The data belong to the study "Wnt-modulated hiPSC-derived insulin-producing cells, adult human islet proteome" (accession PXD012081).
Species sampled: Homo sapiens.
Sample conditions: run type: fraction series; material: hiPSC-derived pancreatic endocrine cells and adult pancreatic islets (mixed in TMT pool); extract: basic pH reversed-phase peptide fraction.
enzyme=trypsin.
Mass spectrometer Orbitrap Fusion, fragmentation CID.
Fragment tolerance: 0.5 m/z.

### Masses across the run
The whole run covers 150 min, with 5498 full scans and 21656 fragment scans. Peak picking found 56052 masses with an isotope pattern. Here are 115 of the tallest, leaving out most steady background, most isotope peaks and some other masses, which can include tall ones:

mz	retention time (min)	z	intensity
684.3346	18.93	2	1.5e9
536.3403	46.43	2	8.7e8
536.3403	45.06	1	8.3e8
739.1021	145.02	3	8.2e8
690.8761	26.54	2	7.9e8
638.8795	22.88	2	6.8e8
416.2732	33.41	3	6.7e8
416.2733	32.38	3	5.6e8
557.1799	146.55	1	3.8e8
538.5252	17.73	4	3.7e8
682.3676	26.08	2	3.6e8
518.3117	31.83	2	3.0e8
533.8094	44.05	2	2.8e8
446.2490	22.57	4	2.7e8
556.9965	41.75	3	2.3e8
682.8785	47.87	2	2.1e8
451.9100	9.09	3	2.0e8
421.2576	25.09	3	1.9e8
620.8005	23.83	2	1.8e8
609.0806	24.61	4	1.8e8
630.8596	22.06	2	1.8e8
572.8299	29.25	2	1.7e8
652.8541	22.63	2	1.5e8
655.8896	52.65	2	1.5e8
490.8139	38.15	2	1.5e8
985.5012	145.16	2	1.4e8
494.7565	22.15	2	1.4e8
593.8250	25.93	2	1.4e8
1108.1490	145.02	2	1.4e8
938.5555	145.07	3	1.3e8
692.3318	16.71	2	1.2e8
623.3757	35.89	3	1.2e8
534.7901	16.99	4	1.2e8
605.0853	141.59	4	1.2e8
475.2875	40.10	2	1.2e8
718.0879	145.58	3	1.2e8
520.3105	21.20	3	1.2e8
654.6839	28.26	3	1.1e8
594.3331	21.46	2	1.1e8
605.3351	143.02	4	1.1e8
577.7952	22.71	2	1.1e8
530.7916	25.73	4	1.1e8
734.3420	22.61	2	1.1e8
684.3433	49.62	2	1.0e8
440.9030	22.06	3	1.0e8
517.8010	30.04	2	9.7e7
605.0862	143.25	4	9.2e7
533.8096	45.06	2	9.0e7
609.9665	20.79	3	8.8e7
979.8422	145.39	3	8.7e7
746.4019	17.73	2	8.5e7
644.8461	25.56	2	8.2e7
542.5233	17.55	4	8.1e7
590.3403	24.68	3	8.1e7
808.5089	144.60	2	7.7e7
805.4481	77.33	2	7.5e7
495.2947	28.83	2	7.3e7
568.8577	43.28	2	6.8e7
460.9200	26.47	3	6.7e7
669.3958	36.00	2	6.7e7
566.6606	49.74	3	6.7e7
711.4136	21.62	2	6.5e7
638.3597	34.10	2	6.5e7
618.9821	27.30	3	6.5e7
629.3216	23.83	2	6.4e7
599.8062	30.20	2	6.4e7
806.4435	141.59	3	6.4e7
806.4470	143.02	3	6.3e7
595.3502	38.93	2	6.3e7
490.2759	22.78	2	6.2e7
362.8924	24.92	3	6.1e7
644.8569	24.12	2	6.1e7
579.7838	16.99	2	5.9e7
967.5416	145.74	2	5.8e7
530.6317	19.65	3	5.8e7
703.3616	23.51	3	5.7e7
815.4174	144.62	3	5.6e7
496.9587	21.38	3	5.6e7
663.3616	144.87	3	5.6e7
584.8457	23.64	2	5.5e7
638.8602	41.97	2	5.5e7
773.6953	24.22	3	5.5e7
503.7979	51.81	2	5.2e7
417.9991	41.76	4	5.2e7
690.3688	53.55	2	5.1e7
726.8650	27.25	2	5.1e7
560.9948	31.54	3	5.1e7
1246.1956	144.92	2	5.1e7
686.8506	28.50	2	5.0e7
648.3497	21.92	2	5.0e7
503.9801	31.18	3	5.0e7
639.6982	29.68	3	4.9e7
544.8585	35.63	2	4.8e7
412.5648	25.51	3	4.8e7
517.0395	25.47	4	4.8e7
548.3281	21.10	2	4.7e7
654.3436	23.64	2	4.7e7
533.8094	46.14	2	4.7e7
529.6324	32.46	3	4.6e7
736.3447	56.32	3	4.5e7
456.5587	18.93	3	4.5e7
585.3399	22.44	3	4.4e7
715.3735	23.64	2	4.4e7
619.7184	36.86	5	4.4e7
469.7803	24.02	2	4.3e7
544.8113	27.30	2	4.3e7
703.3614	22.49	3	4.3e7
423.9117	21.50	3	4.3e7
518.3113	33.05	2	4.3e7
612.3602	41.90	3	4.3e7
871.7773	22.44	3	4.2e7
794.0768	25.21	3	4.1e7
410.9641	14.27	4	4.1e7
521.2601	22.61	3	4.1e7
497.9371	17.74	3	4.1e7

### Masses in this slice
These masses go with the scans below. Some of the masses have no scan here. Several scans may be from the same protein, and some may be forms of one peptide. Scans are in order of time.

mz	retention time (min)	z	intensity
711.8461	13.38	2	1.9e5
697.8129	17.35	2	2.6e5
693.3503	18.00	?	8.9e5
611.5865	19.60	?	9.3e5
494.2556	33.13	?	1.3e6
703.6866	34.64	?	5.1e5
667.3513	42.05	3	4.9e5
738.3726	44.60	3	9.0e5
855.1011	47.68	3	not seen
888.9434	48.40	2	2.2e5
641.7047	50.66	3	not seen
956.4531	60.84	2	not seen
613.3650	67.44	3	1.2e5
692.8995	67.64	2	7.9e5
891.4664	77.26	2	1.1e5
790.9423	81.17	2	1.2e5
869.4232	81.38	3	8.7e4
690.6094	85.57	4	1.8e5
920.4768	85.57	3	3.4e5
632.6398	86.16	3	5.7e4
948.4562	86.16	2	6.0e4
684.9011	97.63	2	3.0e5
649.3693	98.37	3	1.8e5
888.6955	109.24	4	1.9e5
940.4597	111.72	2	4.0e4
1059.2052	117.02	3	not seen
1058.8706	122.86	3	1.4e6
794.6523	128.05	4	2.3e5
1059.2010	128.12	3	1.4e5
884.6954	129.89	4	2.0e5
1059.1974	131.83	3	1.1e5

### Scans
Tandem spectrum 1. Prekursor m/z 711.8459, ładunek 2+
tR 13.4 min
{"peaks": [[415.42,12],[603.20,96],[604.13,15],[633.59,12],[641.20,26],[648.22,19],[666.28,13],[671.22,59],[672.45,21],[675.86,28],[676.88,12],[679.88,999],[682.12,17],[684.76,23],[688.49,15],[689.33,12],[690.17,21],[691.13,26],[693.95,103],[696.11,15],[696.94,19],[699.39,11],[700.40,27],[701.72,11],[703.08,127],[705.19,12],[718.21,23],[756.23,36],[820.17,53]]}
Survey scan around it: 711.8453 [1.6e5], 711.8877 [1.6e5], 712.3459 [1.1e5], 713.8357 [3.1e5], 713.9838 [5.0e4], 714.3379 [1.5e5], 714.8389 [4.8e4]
Peaks accounted for:
703.08 → precursor-H2O++
603.20 → y5
820.17 → b5
700.40 → y6-H2O
718.21 → y6
604.13 → y5 13C
Best candidate: [TMT6plex]-NVM[Oxidation]DDSINNR, possible, 60%
From: Transcription factor E2F5 (E2F5, Q15329), if the peptide is right

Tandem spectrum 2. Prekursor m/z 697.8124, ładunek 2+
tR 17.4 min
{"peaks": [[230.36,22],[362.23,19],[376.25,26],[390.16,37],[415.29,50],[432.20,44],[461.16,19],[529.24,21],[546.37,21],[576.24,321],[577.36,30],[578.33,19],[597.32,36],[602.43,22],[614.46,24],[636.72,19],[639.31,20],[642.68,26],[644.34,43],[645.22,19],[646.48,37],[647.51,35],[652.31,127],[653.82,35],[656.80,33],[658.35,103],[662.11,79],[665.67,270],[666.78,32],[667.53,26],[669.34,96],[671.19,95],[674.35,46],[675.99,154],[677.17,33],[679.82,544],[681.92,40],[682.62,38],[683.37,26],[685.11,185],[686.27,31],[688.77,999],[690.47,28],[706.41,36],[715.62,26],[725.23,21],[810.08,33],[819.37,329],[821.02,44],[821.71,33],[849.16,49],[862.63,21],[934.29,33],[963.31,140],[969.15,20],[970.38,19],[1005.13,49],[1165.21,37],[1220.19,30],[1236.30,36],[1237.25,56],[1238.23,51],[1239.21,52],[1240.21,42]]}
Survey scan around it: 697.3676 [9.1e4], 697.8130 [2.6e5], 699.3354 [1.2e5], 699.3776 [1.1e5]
Peaks accounted for:
688.77 → precursor-H2O++
819.37 → y6
576.24 → b3
963.31 → b6
671.19 → b4-H2O
849.16 → b5
432.20 → y3
390.16 → b1
706.41 → y5
934.29 → y7
577.36 → b3 13C
529.24 → y4-NH3
546.37 → y4
362.23 → a1
461.16 → b2
Best candidate: [TMT6plex]-C[Carbamidomethyl]ADIC[Carbamidomethyl]NPC[Carbamidomethyl]R, confident, 99%
From: High affinity 3',5'-cyclic-AMP phosphodiesterase 7A (PDE7A, Q13946) (or a close relative)

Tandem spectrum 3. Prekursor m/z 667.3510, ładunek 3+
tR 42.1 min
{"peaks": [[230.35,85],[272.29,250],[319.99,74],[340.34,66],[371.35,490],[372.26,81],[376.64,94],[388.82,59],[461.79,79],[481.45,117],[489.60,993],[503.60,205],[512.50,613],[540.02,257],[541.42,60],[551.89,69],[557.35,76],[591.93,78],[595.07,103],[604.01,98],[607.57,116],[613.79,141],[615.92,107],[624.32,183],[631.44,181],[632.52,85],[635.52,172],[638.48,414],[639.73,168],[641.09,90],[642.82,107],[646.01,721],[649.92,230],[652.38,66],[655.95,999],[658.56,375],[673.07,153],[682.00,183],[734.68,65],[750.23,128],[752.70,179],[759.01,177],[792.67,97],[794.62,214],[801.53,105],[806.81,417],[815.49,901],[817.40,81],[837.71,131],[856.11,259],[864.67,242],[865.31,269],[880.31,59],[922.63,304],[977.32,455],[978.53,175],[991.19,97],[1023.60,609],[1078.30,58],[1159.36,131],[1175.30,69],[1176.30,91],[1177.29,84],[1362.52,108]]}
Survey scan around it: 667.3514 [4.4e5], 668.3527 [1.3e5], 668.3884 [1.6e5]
Peaks accounted for:
489.60 → y9++
815.49 → b13++
512.50 → b7++
1023.60 → b7
371.35 → y3
806.81 → b13-H2O++
638.48 → y6
922.63 → b6
865.31 → b14++
856.11 → b14-H2O++
540.02 → y10++
272.29 → y2
794.62 → b5
682.00 → b10++
631.44 → b4
759.01 → b12++
673.07 → b10-H2O++
615.92 → b9-H2O++
595.07 → y11-H2O++
604.01 → y11++
632.52 → b4 13C
372.26 → y3 13C
461.79 → b6++
319.99 → y6++
551.89 → b8-H2O++
734.68 → y7-H2O
541.42 → y5
Best candidate: [TMT6plex]-AQDSYQTPQNPGIVPR, confident, 99%
From: Serine/threonine-protein kinase SMG1 (SMG1, Q96Q15)

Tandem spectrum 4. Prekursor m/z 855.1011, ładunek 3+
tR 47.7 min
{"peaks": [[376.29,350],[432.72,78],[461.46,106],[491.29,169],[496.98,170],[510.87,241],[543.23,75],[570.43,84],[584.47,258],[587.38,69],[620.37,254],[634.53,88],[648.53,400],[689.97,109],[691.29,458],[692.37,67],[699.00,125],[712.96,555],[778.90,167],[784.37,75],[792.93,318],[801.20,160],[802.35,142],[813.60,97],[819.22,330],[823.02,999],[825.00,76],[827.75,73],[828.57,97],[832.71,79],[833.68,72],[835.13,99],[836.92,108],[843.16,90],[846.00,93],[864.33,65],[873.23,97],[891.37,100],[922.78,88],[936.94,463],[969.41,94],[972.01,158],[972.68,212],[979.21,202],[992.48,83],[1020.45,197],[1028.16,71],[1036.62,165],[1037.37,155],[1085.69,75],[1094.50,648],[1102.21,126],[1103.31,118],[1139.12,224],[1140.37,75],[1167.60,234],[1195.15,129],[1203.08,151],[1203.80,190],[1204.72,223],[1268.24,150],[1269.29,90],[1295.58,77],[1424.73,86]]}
Peaks accounted for:
1094.50 → b14++
712.96 → b8++
936.94 → b11++
691.29 → y4
648.53 → b7++
376.29 → y1
819.22 → y5
792.93 → b9++
584.47 → b6++
620.37 → y3
510.87 → b5++
1167.60 → b6
972.68 → b12++
979.21 → y6
1020.45 → b5
491.29 → y2
1037.37 → b13++
699.00 → y9++
461.46 → b4++
873.23 → b10++
634.53 → y8++
1424.73 → b8
570.43 → y7++
432.72 → b3++
1295.58 → b7
1085.69 → b14-H2O++
1028.16 → b13-H2O++
587.38 → b1
692.37 → y4 13C
Best candidate: [TMT6plex]-K[TMT6plex]YNGVFQEC[Carbamidomethyl]C[Carbamidomethyl]QAEDK[TMT6plex], confident, 99%
From: Albumin (ALB, P02769, Bos taurus), a common contaminant

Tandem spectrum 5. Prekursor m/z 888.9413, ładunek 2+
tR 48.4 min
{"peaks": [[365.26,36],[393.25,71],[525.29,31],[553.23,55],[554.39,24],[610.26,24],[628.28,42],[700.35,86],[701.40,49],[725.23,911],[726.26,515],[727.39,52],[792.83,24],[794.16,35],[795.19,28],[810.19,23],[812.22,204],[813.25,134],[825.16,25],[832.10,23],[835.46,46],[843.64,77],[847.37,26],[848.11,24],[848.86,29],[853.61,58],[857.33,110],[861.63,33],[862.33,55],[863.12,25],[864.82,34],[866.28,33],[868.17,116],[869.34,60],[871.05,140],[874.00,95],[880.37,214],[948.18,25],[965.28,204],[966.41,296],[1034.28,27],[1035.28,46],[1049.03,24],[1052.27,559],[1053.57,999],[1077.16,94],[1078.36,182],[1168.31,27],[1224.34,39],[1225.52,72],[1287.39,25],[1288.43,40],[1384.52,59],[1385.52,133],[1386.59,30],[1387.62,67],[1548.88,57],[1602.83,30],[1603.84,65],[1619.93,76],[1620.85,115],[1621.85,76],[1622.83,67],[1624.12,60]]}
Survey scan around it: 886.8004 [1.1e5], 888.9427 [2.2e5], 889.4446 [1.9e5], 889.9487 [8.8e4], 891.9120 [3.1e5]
Peaks accounted for:
725.23 → b4
1052.27 → y10
726.26 → b4 13C
812.22 → b5
965.28 → y9
813.25 → b5 13C
868.17 → y8
1077.16 → b8
700.35 → y6
393.25 → b1
869.34 → y8 13C
1384.52 → y13
553.23 → b2
701.40 → y6 13C
1224.34 → y12
365.26 → a1
794.16 → b5-H2O
525.29 → a2
1034.28 → y10-H2O
1287.39 → b10
610.26 → b3
554.39 → b2 13C
Best candidate: [TMT6plex]-YC[Carbamidomethyl]GDSPPAPIVSER, confident, 99%
From: Procollagen C-endopeptidase enhancer 2 (PCOLCE2, Q9UKZ9)

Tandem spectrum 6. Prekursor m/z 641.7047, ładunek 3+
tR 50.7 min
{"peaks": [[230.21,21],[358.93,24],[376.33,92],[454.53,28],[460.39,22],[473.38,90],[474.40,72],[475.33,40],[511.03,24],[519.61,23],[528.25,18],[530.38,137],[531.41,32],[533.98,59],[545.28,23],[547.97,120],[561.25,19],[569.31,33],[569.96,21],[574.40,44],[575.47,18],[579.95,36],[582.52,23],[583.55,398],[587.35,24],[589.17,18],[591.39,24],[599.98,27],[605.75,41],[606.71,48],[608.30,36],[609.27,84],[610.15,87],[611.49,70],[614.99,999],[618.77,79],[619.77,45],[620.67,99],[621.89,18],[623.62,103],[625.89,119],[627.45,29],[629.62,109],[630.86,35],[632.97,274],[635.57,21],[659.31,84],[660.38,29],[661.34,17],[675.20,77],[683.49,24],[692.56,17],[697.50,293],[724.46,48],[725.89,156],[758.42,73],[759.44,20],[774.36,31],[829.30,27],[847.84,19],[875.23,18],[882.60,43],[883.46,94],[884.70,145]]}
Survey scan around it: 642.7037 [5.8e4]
Peaks accounted for:
583.55 → b6++
697.50 → b8++
632.97 → b7++
725.89 → b9++
530.38 → y3
547.97 → b5++
376.33 → y1
473.38 → y2
659.31 → y4
758.42 → y5
531.41 → y3 13C
660.38 → y4 13C
587.35 → b1
Best candidate: [TMT6plex]-K[TMT6plex]EAC[Carbamidomethyl]FAVEGPK[TMT6plex], confident, 99%
From: Albumin (ALB, P02769, Bos taurus), a common contaminant

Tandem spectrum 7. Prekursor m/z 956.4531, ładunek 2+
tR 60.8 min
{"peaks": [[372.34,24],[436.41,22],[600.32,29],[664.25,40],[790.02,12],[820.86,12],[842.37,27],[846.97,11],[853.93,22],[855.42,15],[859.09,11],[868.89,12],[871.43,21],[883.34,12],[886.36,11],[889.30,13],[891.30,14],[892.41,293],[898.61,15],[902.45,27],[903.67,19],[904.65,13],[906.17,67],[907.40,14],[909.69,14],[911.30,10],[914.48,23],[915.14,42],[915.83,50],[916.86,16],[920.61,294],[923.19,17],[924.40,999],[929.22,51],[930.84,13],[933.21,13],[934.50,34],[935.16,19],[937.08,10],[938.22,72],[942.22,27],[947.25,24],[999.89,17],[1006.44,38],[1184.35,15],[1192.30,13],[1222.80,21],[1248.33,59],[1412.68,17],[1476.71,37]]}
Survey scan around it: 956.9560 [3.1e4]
Peaks accounted for:
892.41 → y7
664.25 → y5
1006.44 → y8
1476.71 → b11
Best candidate: [TMT6plex]-EM[Oxidation]LTADNLDIDNM[Oxidation]R, probable, 90%
From: Pseudouridylate synthase 7 homolog (PUS7, Q96PZ0)

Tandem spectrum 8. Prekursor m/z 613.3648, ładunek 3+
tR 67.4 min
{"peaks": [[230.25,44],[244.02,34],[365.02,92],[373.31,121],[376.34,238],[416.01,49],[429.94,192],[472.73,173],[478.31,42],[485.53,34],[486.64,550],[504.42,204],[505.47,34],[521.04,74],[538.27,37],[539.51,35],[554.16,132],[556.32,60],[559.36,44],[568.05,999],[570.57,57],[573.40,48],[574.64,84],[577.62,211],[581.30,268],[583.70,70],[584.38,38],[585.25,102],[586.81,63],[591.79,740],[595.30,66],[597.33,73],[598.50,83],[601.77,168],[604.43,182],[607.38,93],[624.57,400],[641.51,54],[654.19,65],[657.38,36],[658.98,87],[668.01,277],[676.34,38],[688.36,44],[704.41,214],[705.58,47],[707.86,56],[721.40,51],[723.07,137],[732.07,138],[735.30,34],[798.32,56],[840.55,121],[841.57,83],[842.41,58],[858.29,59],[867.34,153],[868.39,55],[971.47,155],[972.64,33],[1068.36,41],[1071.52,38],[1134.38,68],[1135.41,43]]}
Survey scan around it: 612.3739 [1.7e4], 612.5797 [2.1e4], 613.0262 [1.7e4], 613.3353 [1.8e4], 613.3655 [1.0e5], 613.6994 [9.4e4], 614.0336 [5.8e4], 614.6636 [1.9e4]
Peaks accounted for:
568.05 → b7++
486.64 → b6++
624.57 → b8++
668.01 → b9++
376.34 → y1
704.41 → y4
504.42 → y2
429.94 → b5++
971.47 → b6
867.34 → y5
732.07 → b10++
723.07 → b10-H2O++
373.31 → b4++
840.55 → b5-H2O
607.38 → precursor-H2O+++
658.98 → b9-H2O++
598.50 → b3-H2O
841.57 → b5-H2O 13C
868.39 → y5 13C
573.40 → y3-H2O
705.58 → y4 13C
676.34 → y9++
505.47 → y2 13C
972.64 → b6 13C
Best candidate: [TMT6plex]-RTEELIYLSQK[TMT6plex], confident, 99%
From: Rho guanine nucleotide exchange factor 5 (ARHGEF5, Q12774)

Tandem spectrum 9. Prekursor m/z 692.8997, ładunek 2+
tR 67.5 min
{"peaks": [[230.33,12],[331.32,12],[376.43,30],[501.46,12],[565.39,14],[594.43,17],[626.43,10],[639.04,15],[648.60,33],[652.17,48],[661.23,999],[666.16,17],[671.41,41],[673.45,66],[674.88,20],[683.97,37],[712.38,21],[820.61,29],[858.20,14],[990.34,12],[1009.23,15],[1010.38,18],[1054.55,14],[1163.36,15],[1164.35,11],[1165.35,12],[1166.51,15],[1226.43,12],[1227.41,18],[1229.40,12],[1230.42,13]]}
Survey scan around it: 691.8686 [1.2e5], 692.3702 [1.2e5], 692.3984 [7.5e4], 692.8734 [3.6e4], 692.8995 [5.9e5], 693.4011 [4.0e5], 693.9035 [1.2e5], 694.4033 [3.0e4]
Peaks accounted for:
673.45 → y4
683.97 → precursor-H2O++
376.43 → y1
820.61 → y5
712.38 → b4
Best candidate: [TMT6plex]-TSM[Oxidation]FPSLK[TMT6plex], probable, 90%
From: Tubulin-specific chaperone E (TBCE, Q15813)

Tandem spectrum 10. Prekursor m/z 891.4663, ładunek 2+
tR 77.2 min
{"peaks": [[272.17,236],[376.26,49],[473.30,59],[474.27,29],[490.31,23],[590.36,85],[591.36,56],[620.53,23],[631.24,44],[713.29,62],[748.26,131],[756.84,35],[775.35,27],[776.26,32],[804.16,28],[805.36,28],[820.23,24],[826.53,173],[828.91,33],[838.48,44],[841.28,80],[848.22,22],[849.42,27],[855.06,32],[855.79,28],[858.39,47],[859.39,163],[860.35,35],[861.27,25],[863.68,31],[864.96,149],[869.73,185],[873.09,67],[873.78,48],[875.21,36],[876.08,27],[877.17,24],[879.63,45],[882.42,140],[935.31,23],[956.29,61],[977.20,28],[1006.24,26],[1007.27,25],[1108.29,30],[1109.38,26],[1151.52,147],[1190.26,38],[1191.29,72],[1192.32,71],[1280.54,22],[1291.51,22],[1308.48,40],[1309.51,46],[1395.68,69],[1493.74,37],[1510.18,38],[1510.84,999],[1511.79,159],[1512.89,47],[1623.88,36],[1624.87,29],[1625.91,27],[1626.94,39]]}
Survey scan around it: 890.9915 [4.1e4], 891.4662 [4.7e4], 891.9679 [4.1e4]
Peaks accounted for:
1510.84 → b12
272.17 → y2
826.53 → b6
859.39 → y7
1511.79 → b12 13C
1151.52 → b9
882.42 → precursor-H2O++
590.36 → y10-H2O++
841.28 → y7-H2O
1395.68 → b11
713.29 → b5
956.29 → y8
631.24 → y5
1493.74 → b12-NH3
860.35 → y7 13C
1280.54 → b10
Best candidate: [TMT6plex]-LNAGQIPLDEDDPR, confident, 99%
From: Serine/threonine-protein kinase SMG1 (SMG1, Q96Q15)

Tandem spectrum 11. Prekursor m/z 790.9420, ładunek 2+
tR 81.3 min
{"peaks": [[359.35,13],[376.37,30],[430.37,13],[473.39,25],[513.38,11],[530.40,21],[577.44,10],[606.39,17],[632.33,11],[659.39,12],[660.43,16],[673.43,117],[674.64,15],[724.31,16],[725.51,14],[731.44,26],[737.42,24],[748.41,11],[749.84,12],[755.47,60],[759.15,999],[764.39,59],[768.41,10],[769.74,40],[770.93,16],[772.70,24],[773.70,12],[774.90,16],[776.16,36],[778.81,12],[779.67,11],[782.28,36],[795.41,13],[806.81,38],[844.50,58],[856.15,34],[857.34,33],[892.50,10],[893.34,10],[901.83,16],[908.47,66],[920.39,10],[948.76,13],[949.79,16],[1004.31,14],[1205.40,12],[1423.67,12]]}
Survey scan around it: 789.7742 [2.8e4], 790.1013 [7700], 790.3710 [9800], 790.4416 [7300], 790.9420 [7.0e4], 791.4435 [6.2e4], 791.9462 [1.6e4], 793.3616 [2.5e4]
Peaks accounted for:
673.43 → y4
908.47 → b6
376.37 → y1
795.41 → b5
Best candidate: [TMT6plex]-EAM[Oxidation]FALPAEK[TMT6plex], confident, 99%
From: Disheveled-associated activator of morphogenesis 1 (DAAM1, Q9Y4D1)

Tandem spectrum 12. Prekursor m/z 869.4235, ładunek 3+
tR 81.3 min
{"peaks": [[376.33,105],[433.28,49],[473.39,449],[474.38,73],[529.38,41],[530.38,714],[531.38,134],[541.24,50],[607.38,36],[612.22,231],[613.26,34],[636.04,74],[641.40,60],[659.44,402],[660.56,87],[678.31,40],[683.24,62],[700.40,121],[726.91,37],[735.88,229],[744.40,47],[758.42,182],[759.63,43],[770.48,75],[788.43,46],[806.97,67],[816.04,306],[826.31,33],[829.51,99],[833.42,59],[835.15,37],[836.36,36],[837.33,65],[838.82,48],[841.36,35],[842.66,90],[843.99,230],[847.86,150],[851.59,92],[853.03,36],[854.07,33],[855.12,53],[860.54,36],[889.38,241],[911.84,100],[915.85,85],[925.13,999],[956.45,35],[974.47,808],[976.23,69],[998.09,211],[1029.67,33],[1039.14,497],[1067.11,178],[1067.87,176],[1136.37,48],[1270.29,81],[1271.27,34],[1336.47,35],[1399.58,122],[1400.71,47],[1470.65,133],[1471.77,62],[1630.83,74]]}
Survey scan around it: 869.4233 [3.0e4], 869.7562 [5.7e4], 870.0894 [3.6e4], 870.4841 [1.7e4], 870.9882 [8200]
Against scan 6, this peptide measures about 683.16 Da heavier. Recurring here: that scan's y1, y2, y3, y4 and y5. Moved by the same mass, divided by the ion's charge: that scan's b5++ to 889.38 (b11++ here), b6++ to 925.13 (b12++ here), b7++ to 974.47 (b13++ here), b8++ to 1039.14 (b14++ here).
Peaks accounted for:
925.13 → b12++
974.47 → b13++
530.38 → y3
1039.14 → b14++
473.39 → y2
659.44 → y4
816.04 → b10++
889.38 → b11++
612.22 → b3
735.88 → b9++
998.09 → y14++
758.42 → y5
847.86 → y11++
531.38 → y3 13C
1470.65 → b9
1399.58 → b8
700.40 → b8++
376.33 → y1
829.51 → y6
660.56 → y4 13C
915.85 → b12-H2O++
1630.83 → b10
474.38 → y2 13C
806.97 → b10-H2O++
683.24 → b4
1471.77 → b9 13C
641.40 → y4-H2O
541.24 → b2
1400.71 → b8 13C
726.91 → b9-H2O++
613.26 → b3 13C
Best candidate: [TMT6plex]-C[Carbamidomethyl]C[Trioxidation]AADDK[TMT6plex]EAC[Carbamidomethyl]FAVEGPK[TMT6plex], probable, 90%
From: Albumin (ALB, P02769, Bos taurus), a common contaminant

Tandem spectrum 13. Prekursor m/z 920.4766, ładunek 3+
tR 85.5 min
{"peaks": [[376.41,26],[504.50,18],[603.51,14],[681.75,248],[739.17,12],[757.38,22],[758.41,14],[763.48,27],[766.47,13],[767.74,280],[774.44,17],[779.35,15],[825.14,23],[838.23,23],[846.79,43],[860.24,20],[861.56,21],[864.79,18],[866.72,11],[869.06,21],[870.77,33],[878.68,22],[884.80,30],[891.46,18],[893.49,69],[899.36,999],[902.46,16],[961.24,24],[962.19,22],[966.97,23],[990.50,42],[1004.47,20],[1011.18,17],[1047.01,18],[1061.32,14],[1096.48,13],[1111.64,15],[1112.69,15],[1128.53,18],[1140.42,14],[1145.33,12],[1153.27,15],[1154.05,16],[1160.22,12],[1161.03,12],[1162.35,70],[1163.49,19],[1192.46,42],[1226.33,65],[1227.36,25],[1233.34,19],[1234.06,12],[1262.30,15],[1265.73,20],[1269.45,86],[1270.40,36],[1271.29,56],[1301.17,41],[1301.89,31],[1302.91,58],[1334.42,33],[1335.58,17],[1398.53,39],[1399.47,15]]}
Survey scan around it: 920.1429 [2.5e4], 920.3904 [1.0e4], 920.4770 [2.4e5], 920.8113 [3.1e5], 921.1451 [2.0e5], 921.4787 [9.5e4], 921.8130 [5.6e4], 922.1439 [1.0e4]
Peaks accounted for:
767.74 → y9++
681.75 → y7++
1226.33 → b8
1192.46 → b16++
1398.53 → b10
763.48 → y4
376.41 → y1
1227.36 → b8 13C
838.23 → b5
825.14 → y10++
878.68 → b11++
1399.47 → b10 13C
Best candidate: [TMT6plex]-C[Carbamidomethyl]M[Oxidation]TTVSWDGDK[TMT6plex]LQC[Carbamidomethyl]VQK[TMT6plex], confident, 99%
From: Retinol-binding protein 1 (RBP1, P09455)

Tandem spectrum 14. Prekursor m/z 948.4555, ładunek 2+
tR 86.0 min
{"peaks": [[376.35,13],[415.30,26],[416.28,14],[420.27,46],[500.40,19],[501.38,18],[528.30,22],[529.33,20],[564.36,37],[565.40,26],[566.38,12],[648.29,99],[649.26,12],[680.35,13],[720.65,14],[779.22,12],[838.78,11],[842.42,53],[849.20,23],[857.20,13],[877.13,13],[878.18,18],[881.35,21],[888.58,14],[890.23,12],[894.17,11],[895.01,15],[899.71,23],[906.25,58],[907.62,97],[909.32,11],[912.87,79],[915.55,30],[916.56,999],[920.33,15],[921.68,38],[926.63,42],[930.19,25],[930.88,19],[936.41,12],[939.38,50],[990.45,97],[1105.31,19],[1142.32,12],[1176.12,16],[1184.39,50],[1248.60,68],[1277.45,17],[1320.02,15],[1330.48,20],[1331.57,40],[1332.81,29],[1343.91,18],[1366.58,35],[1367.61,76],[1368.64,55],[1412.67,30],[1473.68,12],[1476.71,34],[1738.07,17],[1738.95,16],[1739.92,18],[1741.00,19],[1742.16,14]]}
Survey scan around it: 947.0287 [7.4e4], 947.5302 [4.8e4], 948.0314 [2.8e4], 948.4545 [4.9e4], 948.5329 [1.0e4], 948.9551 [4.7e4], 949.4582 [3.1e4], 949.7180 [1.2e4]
Compared with scan 7, this peptide measures about 16.00 Da lighter. Recurring here: scan 7's b11. Moved by the same mass: that scan's y5 to 648.29, y8 to 990.45.
Peaks accounted for:
648.29 → y5
990.45 → y8
1248.60 → b9
939.38 → precursor-H2O++
420.27 → y3
1476.71 → b11
649.26 → y5 13C
Best candidate: [TMT6plex]-EM[Oxidation]LTADNLDIDNMR, probable, 90%
From: Pseudouridylate synthase 7 homolog (PUS7, Q96PZ0)

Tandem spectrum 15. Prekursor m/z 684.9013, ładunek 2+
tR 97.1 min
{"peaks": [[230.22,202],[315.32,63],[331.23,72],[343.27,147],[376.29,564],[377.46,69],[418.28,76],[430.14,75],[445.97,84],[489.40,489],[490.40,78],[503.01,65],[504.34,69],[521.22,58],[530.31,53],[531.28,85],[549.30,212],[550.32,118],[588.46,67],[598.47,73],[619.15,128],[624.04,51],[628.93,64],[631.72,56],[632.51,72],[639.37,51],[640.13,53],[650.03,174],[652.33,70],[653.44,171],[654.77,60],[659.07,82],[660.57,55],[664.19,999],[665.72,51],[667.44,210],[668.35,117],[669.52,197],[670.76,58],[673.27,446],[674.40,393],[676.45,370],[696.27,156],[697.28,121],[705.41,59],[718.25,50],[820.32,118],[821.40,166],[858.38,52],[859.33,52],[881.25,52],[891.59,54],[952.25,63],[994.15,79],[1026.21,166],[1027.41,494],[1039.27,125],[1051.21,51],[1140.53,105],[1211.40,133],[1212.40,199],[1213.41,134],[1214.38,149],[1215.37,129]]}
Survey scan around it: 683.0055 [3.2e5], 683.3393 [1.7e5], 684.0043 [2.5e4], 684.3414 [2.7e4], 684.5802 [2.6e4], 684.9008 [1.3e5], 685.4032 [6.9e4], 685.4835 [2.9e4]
Against scan 9, the neutral mass is about 16.00 Da lighter. Shared peaks include scan 9's y1 and y4. Moved by the same mass: scan 9's b4 to 696.27.
Peaks accounted for:
376.29 → y1
489.40 → y2
673.27 → y4
549.30 → b3
696.27 → b4
531.28 → b3-H2O
490.40 → y2 13C
418.28 → b2
331.23 → b1
377.46 → y1 13C
521.22 → a3
Best candidate: [TMT6plex]-TSMFPSLK[TMT6plex], confident, 98%
From: Tubulin-specific chaperone E (TBCE, Q15813)

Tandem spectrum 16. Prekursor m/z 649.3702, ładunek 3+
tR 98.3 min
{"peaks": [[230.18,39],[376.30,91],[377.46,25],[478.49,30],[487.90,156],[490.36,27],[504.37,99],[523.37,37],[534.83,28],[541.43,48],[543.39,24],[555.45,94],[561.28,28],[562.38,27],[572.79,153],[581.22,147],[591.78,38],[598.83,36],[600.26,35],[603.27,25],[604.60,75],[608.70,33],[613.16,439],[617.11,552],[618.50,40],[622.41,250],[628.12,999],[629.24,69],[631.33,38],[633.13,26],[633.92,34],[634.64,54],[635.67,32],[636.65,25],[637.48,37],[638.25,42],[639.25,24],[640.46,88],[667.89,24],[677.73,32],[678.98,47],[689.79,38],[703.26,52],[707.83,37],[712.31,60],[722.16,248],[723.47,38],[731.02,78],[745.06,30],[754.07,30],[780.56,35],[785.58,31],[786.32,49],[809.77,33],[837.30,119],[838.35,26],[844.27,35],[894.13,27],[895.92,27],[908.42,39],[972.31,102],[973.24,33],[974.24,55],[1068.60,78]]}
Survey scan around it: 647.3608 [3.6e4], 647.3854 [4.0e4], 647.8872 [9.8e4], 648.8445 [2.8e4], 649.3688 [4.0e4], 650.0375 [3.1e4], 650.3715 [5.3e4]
Peaks accounted for:
613.16 → b8++
722.16 → y4
487.90 → y6++
837.30 → y5
972.31 → b6
504.37 → y2
555.45 → b7++
376.30 → y1
974.24 → y6
844.27 → b5
973.24 → b6 13C
838.35 → y5 13C
603.27 → b3
377.46 → y1 13C
Best candidate: [TMT6plex]-LM[Oxidation]LQLQHDAFQK[TMT6plex], confident, 99%
From: T-cell leukemia homeobox protein 3 (TLX3, O43711)

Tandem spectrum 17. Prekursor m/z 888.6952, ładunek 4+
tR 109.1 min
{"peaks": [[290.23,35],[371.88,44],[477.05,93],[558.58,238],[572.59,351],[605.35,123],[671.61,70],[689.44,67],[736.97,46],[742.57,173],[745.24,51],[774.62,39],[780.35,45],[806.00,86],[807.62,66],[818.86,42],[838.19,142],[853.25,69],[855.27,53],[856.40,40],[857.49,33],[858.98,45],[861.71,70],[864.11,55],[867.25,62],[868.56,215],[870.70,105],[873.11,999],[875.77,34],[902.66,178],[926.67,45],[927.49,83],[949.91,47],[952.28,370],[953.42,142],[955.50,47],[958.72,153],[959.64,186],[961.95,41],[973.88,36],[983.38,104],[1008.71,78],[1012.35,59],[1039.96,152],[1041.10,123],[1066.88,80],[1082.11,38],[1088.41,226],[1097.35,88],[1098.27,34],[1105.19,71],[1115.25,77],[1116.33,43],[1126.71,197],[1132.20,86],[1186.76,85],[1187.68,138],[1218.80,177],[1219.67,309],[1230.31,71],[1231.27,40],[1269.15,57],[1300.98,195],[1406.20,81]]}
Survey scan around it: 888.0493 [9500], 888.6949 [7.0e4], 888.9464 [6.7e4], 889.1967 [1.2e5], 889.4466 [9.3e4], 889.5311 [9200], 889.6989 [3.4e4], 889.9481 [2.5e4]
Peaks accounted for:
952.28 → y8
572.59 → b6++
558.58 → y9++
1088.41 → b24+++ or b15-H2O++
1126.71 → b6-NH3 or b25+++
1300.98 → b18++
902.66 → b12++
742.57 → y6
953.42 → y8 13C
838.19 → b11++
605.35 → y5
983.38 → b21+++
477.05 → y8++
1406.20 → b20++
689.44 → b4
736.97 → y12++
371.88 → y6++
290.23 → y2
Best candidate: [TMT6plex]-WTTAPK[TMT6plex]PTM[Oxidation]ADELYNQDYPIHSVEDR, confident, 99%
From: Glycine amidinotransferase, mitochondrial (GATM, P50440)

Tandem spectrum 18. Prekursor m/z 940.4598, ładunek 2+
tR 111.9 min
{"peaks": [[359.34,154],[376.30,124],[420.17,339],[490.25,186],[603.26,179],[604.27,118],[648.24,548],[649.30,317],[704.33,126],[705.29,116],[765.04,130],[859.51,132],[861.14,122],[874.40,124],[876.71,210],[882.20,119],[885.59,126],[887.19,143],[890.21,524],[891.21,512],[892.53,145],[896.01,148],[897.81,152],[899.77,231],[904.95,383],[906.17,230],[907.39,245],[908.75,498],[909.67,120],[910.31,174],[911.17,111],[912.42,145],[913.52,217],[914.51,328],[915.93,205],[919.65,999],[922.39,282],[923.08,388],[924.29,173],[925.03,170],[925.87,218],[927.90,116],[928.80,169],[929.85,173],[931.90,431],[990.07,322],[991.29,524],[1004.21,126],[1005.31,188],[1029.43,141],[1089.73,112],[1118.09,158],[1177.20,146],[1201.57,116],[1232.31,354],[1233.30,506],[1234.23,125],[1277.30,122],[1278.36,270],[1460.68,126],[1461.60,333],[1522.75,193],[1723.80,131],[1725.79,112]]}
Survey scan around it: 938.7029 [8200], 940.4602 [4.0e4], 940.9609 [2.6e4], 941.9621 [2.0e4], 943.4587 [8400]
Relative to scan 14, this peptide measures about 15.99 Da lighter. Recurring here: scan 14's y3, y5 and y8. Moved by the same mass: that scan's b9 to 1232.31, b11 to 1460.68.
Peaks accounted for:
648.24 → y5
890.21 → b6
1232.31 → b9
420.17 → y3
990.07 → y8
490.25 → b2
603.26 → b3
1460.68 → b11
704.33 → b4
1004.21 → b7
1277.30 → y11
Best candidate: [TMT6plex]-EMLTADNLDIDNMR, confident, 99%
From: Pseudouridylate synthase 7 homolog (PUS7, Q96PZ0)

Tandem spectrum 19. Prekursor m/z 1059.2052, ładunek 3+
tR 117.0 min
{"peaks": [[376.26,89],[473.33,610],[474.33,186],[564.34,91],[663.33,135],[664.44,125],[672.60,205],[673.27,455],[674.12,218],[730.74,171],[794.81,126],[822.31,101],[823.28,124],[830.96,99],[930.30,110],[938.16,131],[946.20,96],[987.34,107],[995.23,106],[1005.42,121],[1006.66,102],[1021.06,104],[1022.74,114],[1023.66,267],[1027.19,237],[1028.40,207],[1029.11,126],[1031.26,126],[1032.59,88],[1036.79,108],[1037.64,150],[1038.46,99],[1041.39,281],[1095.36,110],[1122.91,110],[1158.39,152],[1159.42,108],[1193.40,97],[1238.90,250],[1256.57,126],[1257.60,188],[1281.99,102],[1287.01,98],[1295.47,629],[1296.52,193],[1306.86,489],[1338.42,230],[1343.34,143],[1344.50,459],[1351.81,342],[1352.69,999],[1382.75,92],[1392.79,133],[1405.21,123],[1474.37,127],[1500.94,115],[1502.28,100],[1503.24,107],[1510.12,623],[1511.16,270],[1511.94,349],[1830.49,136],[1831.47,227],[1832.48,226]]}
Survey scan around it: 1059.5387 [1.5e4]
Peaks accounted for:
1295.47 → b18++
473.33 → y2
1344.50 → y8
673.27 → y8++
1351.81 → b19++
1238.90 → b17++
474.33 → y2 13C
1158.39 → b16++
663.33 → b4
1256.57 → y17++
794.81 → y10++
1122.91 → b15++
987.34 → y7
830.96 → y11++
1382.75 → y20-H2O++
564.34 → b3
376.26 → y1
Best candidate: [TMT6plex]-YNGVFQEC[Carbamidomethyl]C[Carbamidomethyl]QAEDK[TMT6plex]GAC[Carbamidomethyl]LLPK[TMT6plex] with an M+1 precursor, probable, 90%
From: Albumin (ALB, P02769, Bos taurus), a common contaminant

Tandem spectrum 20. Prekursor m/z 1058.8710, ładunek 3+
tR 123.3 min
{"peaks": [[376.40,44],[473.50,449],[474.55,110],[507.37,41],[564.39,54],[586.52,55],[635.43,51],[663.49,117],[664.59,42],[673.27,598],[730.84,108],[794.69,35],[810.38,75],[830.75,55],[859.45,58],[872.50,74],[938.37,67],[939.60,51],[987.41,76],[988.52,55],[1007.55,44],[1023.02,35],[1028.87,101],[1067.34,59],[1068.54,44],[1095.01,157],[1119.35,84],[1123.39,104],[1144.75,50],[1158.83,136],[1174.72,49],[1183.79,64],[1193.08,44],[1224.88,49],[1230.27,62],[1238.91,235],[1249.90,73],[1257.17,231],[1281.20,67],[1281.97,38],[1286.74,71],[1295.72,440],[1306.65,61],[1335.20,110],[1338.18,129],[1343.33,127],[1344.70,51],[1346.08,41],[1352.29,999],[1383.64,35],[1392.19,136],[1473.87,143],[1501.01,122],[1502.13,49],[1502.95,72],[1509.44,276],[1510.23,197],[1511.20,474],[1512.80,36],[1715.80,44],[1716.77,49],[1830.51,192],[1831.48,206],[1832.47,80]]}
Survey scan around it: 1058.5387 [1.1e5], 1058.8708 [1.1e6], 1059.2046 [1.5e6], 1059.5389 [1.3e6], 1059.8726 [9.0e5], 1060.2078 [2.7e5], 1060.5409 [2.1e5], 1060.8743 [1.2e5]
Peaks accounted for:
673.27 → y8++
473.50 → y2
1238.91 → b17++
1095.01 → b14++
1158.83 → b16++
1392.19 → y20++
663.49 → b4
474.55 → y2 13C
730.84 → y9++
1123.39 → b15++
1119.35 → y15++
810.38 → b5
859.45 → y5
586.52 → y3
830.75 → y11++
564.39 → b3
635.43 → a4
1716.77 → b12 13C
376.40 → y1
1715.80 → b12
664.59 → b4 13C
507.37 → b2
Best candidate: [TMT6plex]-YNGVFQEC[Carbamidomethyl]C[Carbamidomethyl]QAEDK[TMT6plex]GAC[Carbamidomethyl]LLPK[TMT6plex], confident, 99%
From: Albumin (ALB, P02769, Bos taurus), a common contaminant

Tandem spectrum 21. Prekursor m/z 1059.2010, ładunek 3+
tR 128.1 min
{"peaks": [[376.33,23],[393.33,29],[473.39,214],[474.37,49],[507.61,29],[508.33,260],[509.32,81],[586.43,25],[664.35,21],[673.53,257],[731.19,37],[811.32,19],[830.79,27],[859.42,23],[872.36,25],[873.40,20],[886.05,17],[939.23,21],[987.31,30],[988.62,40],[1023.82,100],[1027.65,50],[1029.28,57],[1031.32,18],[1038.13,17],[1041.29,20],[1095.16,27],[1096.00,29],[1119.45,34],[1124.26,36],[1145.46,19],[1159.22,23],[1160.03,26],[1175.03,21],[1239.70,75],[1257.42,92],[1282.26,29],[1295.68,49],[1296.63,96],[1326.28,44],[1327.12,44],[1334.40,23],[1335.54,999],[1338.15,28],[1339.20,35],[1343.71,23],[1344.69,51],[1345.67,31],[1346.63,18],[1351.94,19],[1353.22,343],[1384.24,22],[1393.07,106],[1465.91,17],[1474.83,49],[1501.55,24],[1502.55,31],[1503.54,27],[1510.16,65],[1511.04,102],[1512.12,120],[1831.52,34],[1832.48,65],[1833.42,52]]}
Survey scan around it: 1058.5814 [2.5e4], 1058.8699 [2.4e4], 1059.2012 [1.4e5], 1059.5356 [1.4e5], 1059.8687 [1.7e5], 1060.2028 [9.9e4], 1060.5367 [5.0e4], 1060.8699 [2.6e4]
Relative to scan 20, the neutral mass is about 0.99 Da heavier. The peaks in common include that scan's b14++, b16++, y1, y2, y3, y11++ and y15++.
Peaks accounted for:
508.33 → b2
473.39 → y2
509.32 → b2 13C
1344.69 → y8
474.37 → y2 13C
1295.68 → b18++
1119.45 → y15++
1345.67 → y8 13C
393.33 → b1
1095.16 → b14++
830.79 → y11++
586.43 → y3
1159.22 → b16++
376.33 → y1
664.35 → b4
Best candidate: [TMT6plex]-YN[Deamidated]GVFQEC[Carbamidomethyl]C[Carbamidomethyl]QAEDK[TMT6plex]GAC[Carbamidomethyl]LLPK[TMT6plex], confident, 99%
From: Albumin (ALB, P02769, Bos taurus), a common contaminant

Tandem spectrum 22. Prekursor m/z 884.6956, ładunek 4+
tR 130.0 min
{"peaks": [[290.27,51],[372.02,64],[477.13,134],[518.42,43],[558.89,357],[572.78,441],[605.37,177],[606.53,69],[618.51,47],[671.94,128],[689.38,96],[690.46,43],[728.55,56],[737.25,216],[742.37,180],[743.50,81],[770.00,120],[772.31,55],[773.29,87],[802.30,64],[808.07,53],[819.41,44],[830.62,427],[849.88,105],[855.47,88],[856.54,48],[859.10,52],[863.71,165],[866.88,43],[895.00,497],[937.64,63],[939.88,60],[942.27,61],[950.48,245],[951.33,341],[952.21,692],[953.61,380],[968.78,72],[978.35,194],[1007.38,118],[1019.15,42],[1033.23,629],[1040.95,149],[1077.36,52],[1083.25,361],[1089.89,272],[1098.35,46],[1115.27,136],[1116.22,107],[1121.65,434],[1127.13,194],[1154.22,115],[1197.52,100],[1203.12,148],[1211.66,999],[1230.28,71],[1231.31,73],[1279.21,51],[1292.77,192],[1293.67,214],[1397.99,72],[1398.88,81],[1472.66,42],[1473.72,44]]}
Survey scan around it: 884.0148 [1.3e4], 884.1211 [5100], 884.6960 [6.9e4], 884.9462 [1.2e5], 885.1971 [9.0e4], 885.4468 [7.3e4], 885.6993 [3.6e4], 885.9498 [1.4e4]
Against scan 17, the neutral mass is about 16.00 Da lighter. The peaks in common include that scan's b4, b6++, y2, y5, y6, y8 and y8++. Moved by the same mass, divided by the ion's charge: scan 17's b18++ to 1292.77, b20++ to 1397.99.
Peaks accounted for:
952.21 → y8
572.78 → b6++
1083.25 → b24+++
951.33 → b13++
1089.89 → b15++
737.25 → b9++ or y12++
1292.77 → b18++
742.37 → y6
605.37 → y5
1040.95 → y25+++
1115.27 → y9
477.13 → y8++
1007.38 → y24+++
1116.22 → y9 13C
1197.52 → y20++
689.38 → b4
855.47 → y7
743.50 → y6 13C
1397.99 → b20++
1230.28 → y10
606.53 → y5 13C
772.31 → b10++
290.27 → y2
856.54 → y7 13C
690.46 → b4 13C
Best candidate: [TMT6plex]-WTTAPK[TMT6plex]PTMADELYNQDYPIHSVEDR, confident, 99%
From: Glycine amidinotransferase, mitochondrial (GATM, P50440)

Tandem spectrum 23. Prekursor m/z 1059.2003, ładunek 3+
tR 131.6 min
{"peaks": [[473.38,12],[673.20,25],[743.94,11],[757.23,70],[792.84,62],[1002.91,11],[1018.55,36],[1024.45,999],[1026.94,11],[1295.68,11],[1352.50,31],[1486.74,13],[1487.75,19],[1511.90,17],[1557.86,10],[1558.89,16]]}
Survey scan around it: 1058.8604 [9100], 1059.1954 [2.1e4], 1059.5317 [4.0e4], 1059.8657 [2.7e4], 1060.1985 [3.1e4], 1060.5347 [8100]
Peaks accounted for:
1352.50 → b19++
673.20 → y8++
473.38 → y2
Best candidate: [TMT6plex]-YN[Deamidated]GVFQEC[Carbamidomethyl]C[Carbamidomethyl]QAEDK[TMT6plex]GAC[Carbamidomethyl]LLPK[TMT6plex], possible, 55%
From: Albumin (ALB, P02769, Bos taurus), a common contaminant, if the peptide is right

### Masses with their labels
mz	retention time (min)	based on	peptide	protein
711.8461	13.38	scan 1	[TMT6plex]-NVM[Oxidation]DDSINNR (uncertain)	E2F5, if the peptide is right
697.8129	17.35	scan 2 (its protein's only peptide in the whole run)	[TMT6plex]-C[Carbamidomethyl]ADIC[Carbamidomethyl]NPC[Carbamidomethyl]R	PDE7A (or a close relative) (rests on one peptide)
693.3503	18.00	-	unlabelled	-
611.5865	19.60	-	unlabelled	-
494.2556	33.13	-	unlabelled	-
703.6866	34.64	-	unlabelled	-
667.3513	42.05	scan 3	[TMT6plex]-AQDSYQTPQNPGIVPR	SMG1
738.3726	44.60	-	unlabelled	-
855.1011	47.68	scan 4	[TMT6plex]-K[TMT6plex]YNGVFQEC[Carbamidomethyl]C[Carbamidomethyl]QAEDK[TMT6plex]	ALB of Bos taurus, a contaminant
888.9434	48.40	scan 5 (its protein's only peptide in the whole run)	[TMT6plex]-YC[Carbamidomethyl]GDSPPAPIVSER	PCOLCE2 (rests on one peptide)
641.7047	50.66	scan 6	[TMT6plex]-K[TMT6plex]EAC[Carbamidomethyl]FAVEGPK[TMT6plex]	ALB of Bos taurus, a contaminant
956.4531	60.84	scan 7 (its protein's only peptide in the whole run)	[TMT6plex]-EM[Oxidation]LTADNLDIDNM[Oxidation]R	PUS7 (rests on one peptide)
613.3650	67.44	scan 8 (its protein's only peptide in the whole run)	[TMT6plex]-RTEELIYLSQK[TMT6plex]	ARHGEF5 (rests on one peptide)
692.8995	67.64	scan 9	[TMT6plex]-TSM[Oxidation]FPSLK[TMT6plex]	TBCE
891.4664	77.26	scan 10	[TMT6plex]-LNAGQIPLDEDDPR	SMG1
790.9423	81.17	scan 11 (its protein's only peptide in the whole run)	[TMT6plex]-EAM[Oxidation]FALPAEK[TMT6plex]	DAAM1 (rests on one peptide)
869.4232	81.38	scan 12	[TMT6plex]-C[Carbamidomethyl]C[Trioxidation]AADDK[TMT6plex]EAC[Carbamidomethyl]FAVEGPK[TMT6plex]	ALB of Bos taurus, a contaminant
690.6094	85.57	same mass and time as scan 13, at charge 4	[TMT6plex]-C[Carbamidomethyl]M[Oxidation]TTVSWDGDK[TMT6plex]LQC[Carbamidomethyl]VQK[TMT6plex]	RBP1
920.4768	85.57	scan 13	[TMT6plex]-C[Carbamidomethyl]M[Oxidation]TTVSWDGDK[TMT6plex]LQC[Carbamidomethyl]VQK[TMT6plex]	RBP1
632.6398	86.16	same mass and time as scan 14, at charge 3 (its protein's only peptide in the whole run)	[TMT6plex]-EM[Oxidation]LTADNLDIDNMR	PUS7 (rests on one peptide)
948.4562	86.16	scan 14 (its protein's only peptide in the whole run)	[TMT6plex]-EM[Oxidation]LTADNLDIDNMR	PUS7 (rests on one peptide)
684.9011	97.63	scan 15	[TMT6plex]-TSMFPSLK[TMT6plex]	TBCE
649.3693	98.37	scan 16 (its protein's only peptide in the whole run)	[TMT6plex]-LM[Oxidation]LQLQHDAFQK[TMT6plex]	TLX3 (rests on one peptide)
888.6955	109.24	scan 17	[TMT6plex]-WTTAPK[TMT6plex]PTM[Oxidation]ADELYNQDYPIHSVEDR	GATM
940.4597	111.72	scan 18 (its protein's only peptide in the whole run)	[TMT6plex]-EMLTADNLDIDNMR	PUS7 (rests on one peptide)
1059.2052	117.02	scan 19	[TMT6plex]-YNGVFQEC[Carbamidomethyl]C[Carbamidomethyl]QAEDK[TMT6plex]GAC[Carbamidomethyl]LLPK[TMT6plex] with an M+1 precursor	ALB of Bos taurus, a contaminant
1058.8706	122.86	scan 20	[TMT6plex]-YNGVFQEC[Carbamidomethyl]C[Carbamidomethyl]QAEDK[TMT6plex]GAC[Carbamidomethyl]LLPK[TMT6plex]	ALB of Bos taurus, a contaminant
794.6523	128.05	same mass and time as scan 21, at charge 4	[TMT6plex]-YN[Deamidated]GVFQEC[Carbamidomethyl]C[Carbamidomethyl]QAEDK[TMT6plex]GAC[Carbamidomethyl]LLPK[TMT6plex]	ALB of Bos taurus, a contaminant
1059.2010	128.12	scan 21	[TMT6plex]-YN[Deamidated]GVFQEC[Carbamidomethyl]C[Carbamidomethyl]QAEDK[TMT6plex]GAC[Carbamidomethyl]LLPK[TMT6plex]	ALB of Bos taurus, a contaminant
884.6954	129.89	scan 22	[TMT6plex]-WTTAPK[TMT6plex]PTMADELYNQDYPIHSVEDR	GATM
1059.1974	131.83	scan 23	[TMT6plex]-YN[Deamidated]GVFQEC[Carbamidomethyl]C[Carbamidomethyl]QAEDK[TMT6plex]GAC[Carbamidomethyl]LLPK[TMT6plex] (uncertain)	ALB of Bos taurus, a contaminant, if the peptide is right

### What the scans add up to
- Scans 3 and 10: 2 peptides of Serine/threonine-protein kinase SMG1 (SMG1, Q96Q15). These scans cover residues 1757-1770 and 2233-2248 of its 3661 residues.
- Scans 4, 6, 12, 19, 20 and 21: 4 peptides of Albumin (ALB, P02769, Bos taurus), a common contaminant. These scans cover residues 183-204 and 581-597 of its 607 residues. Scan 23 may belong here too.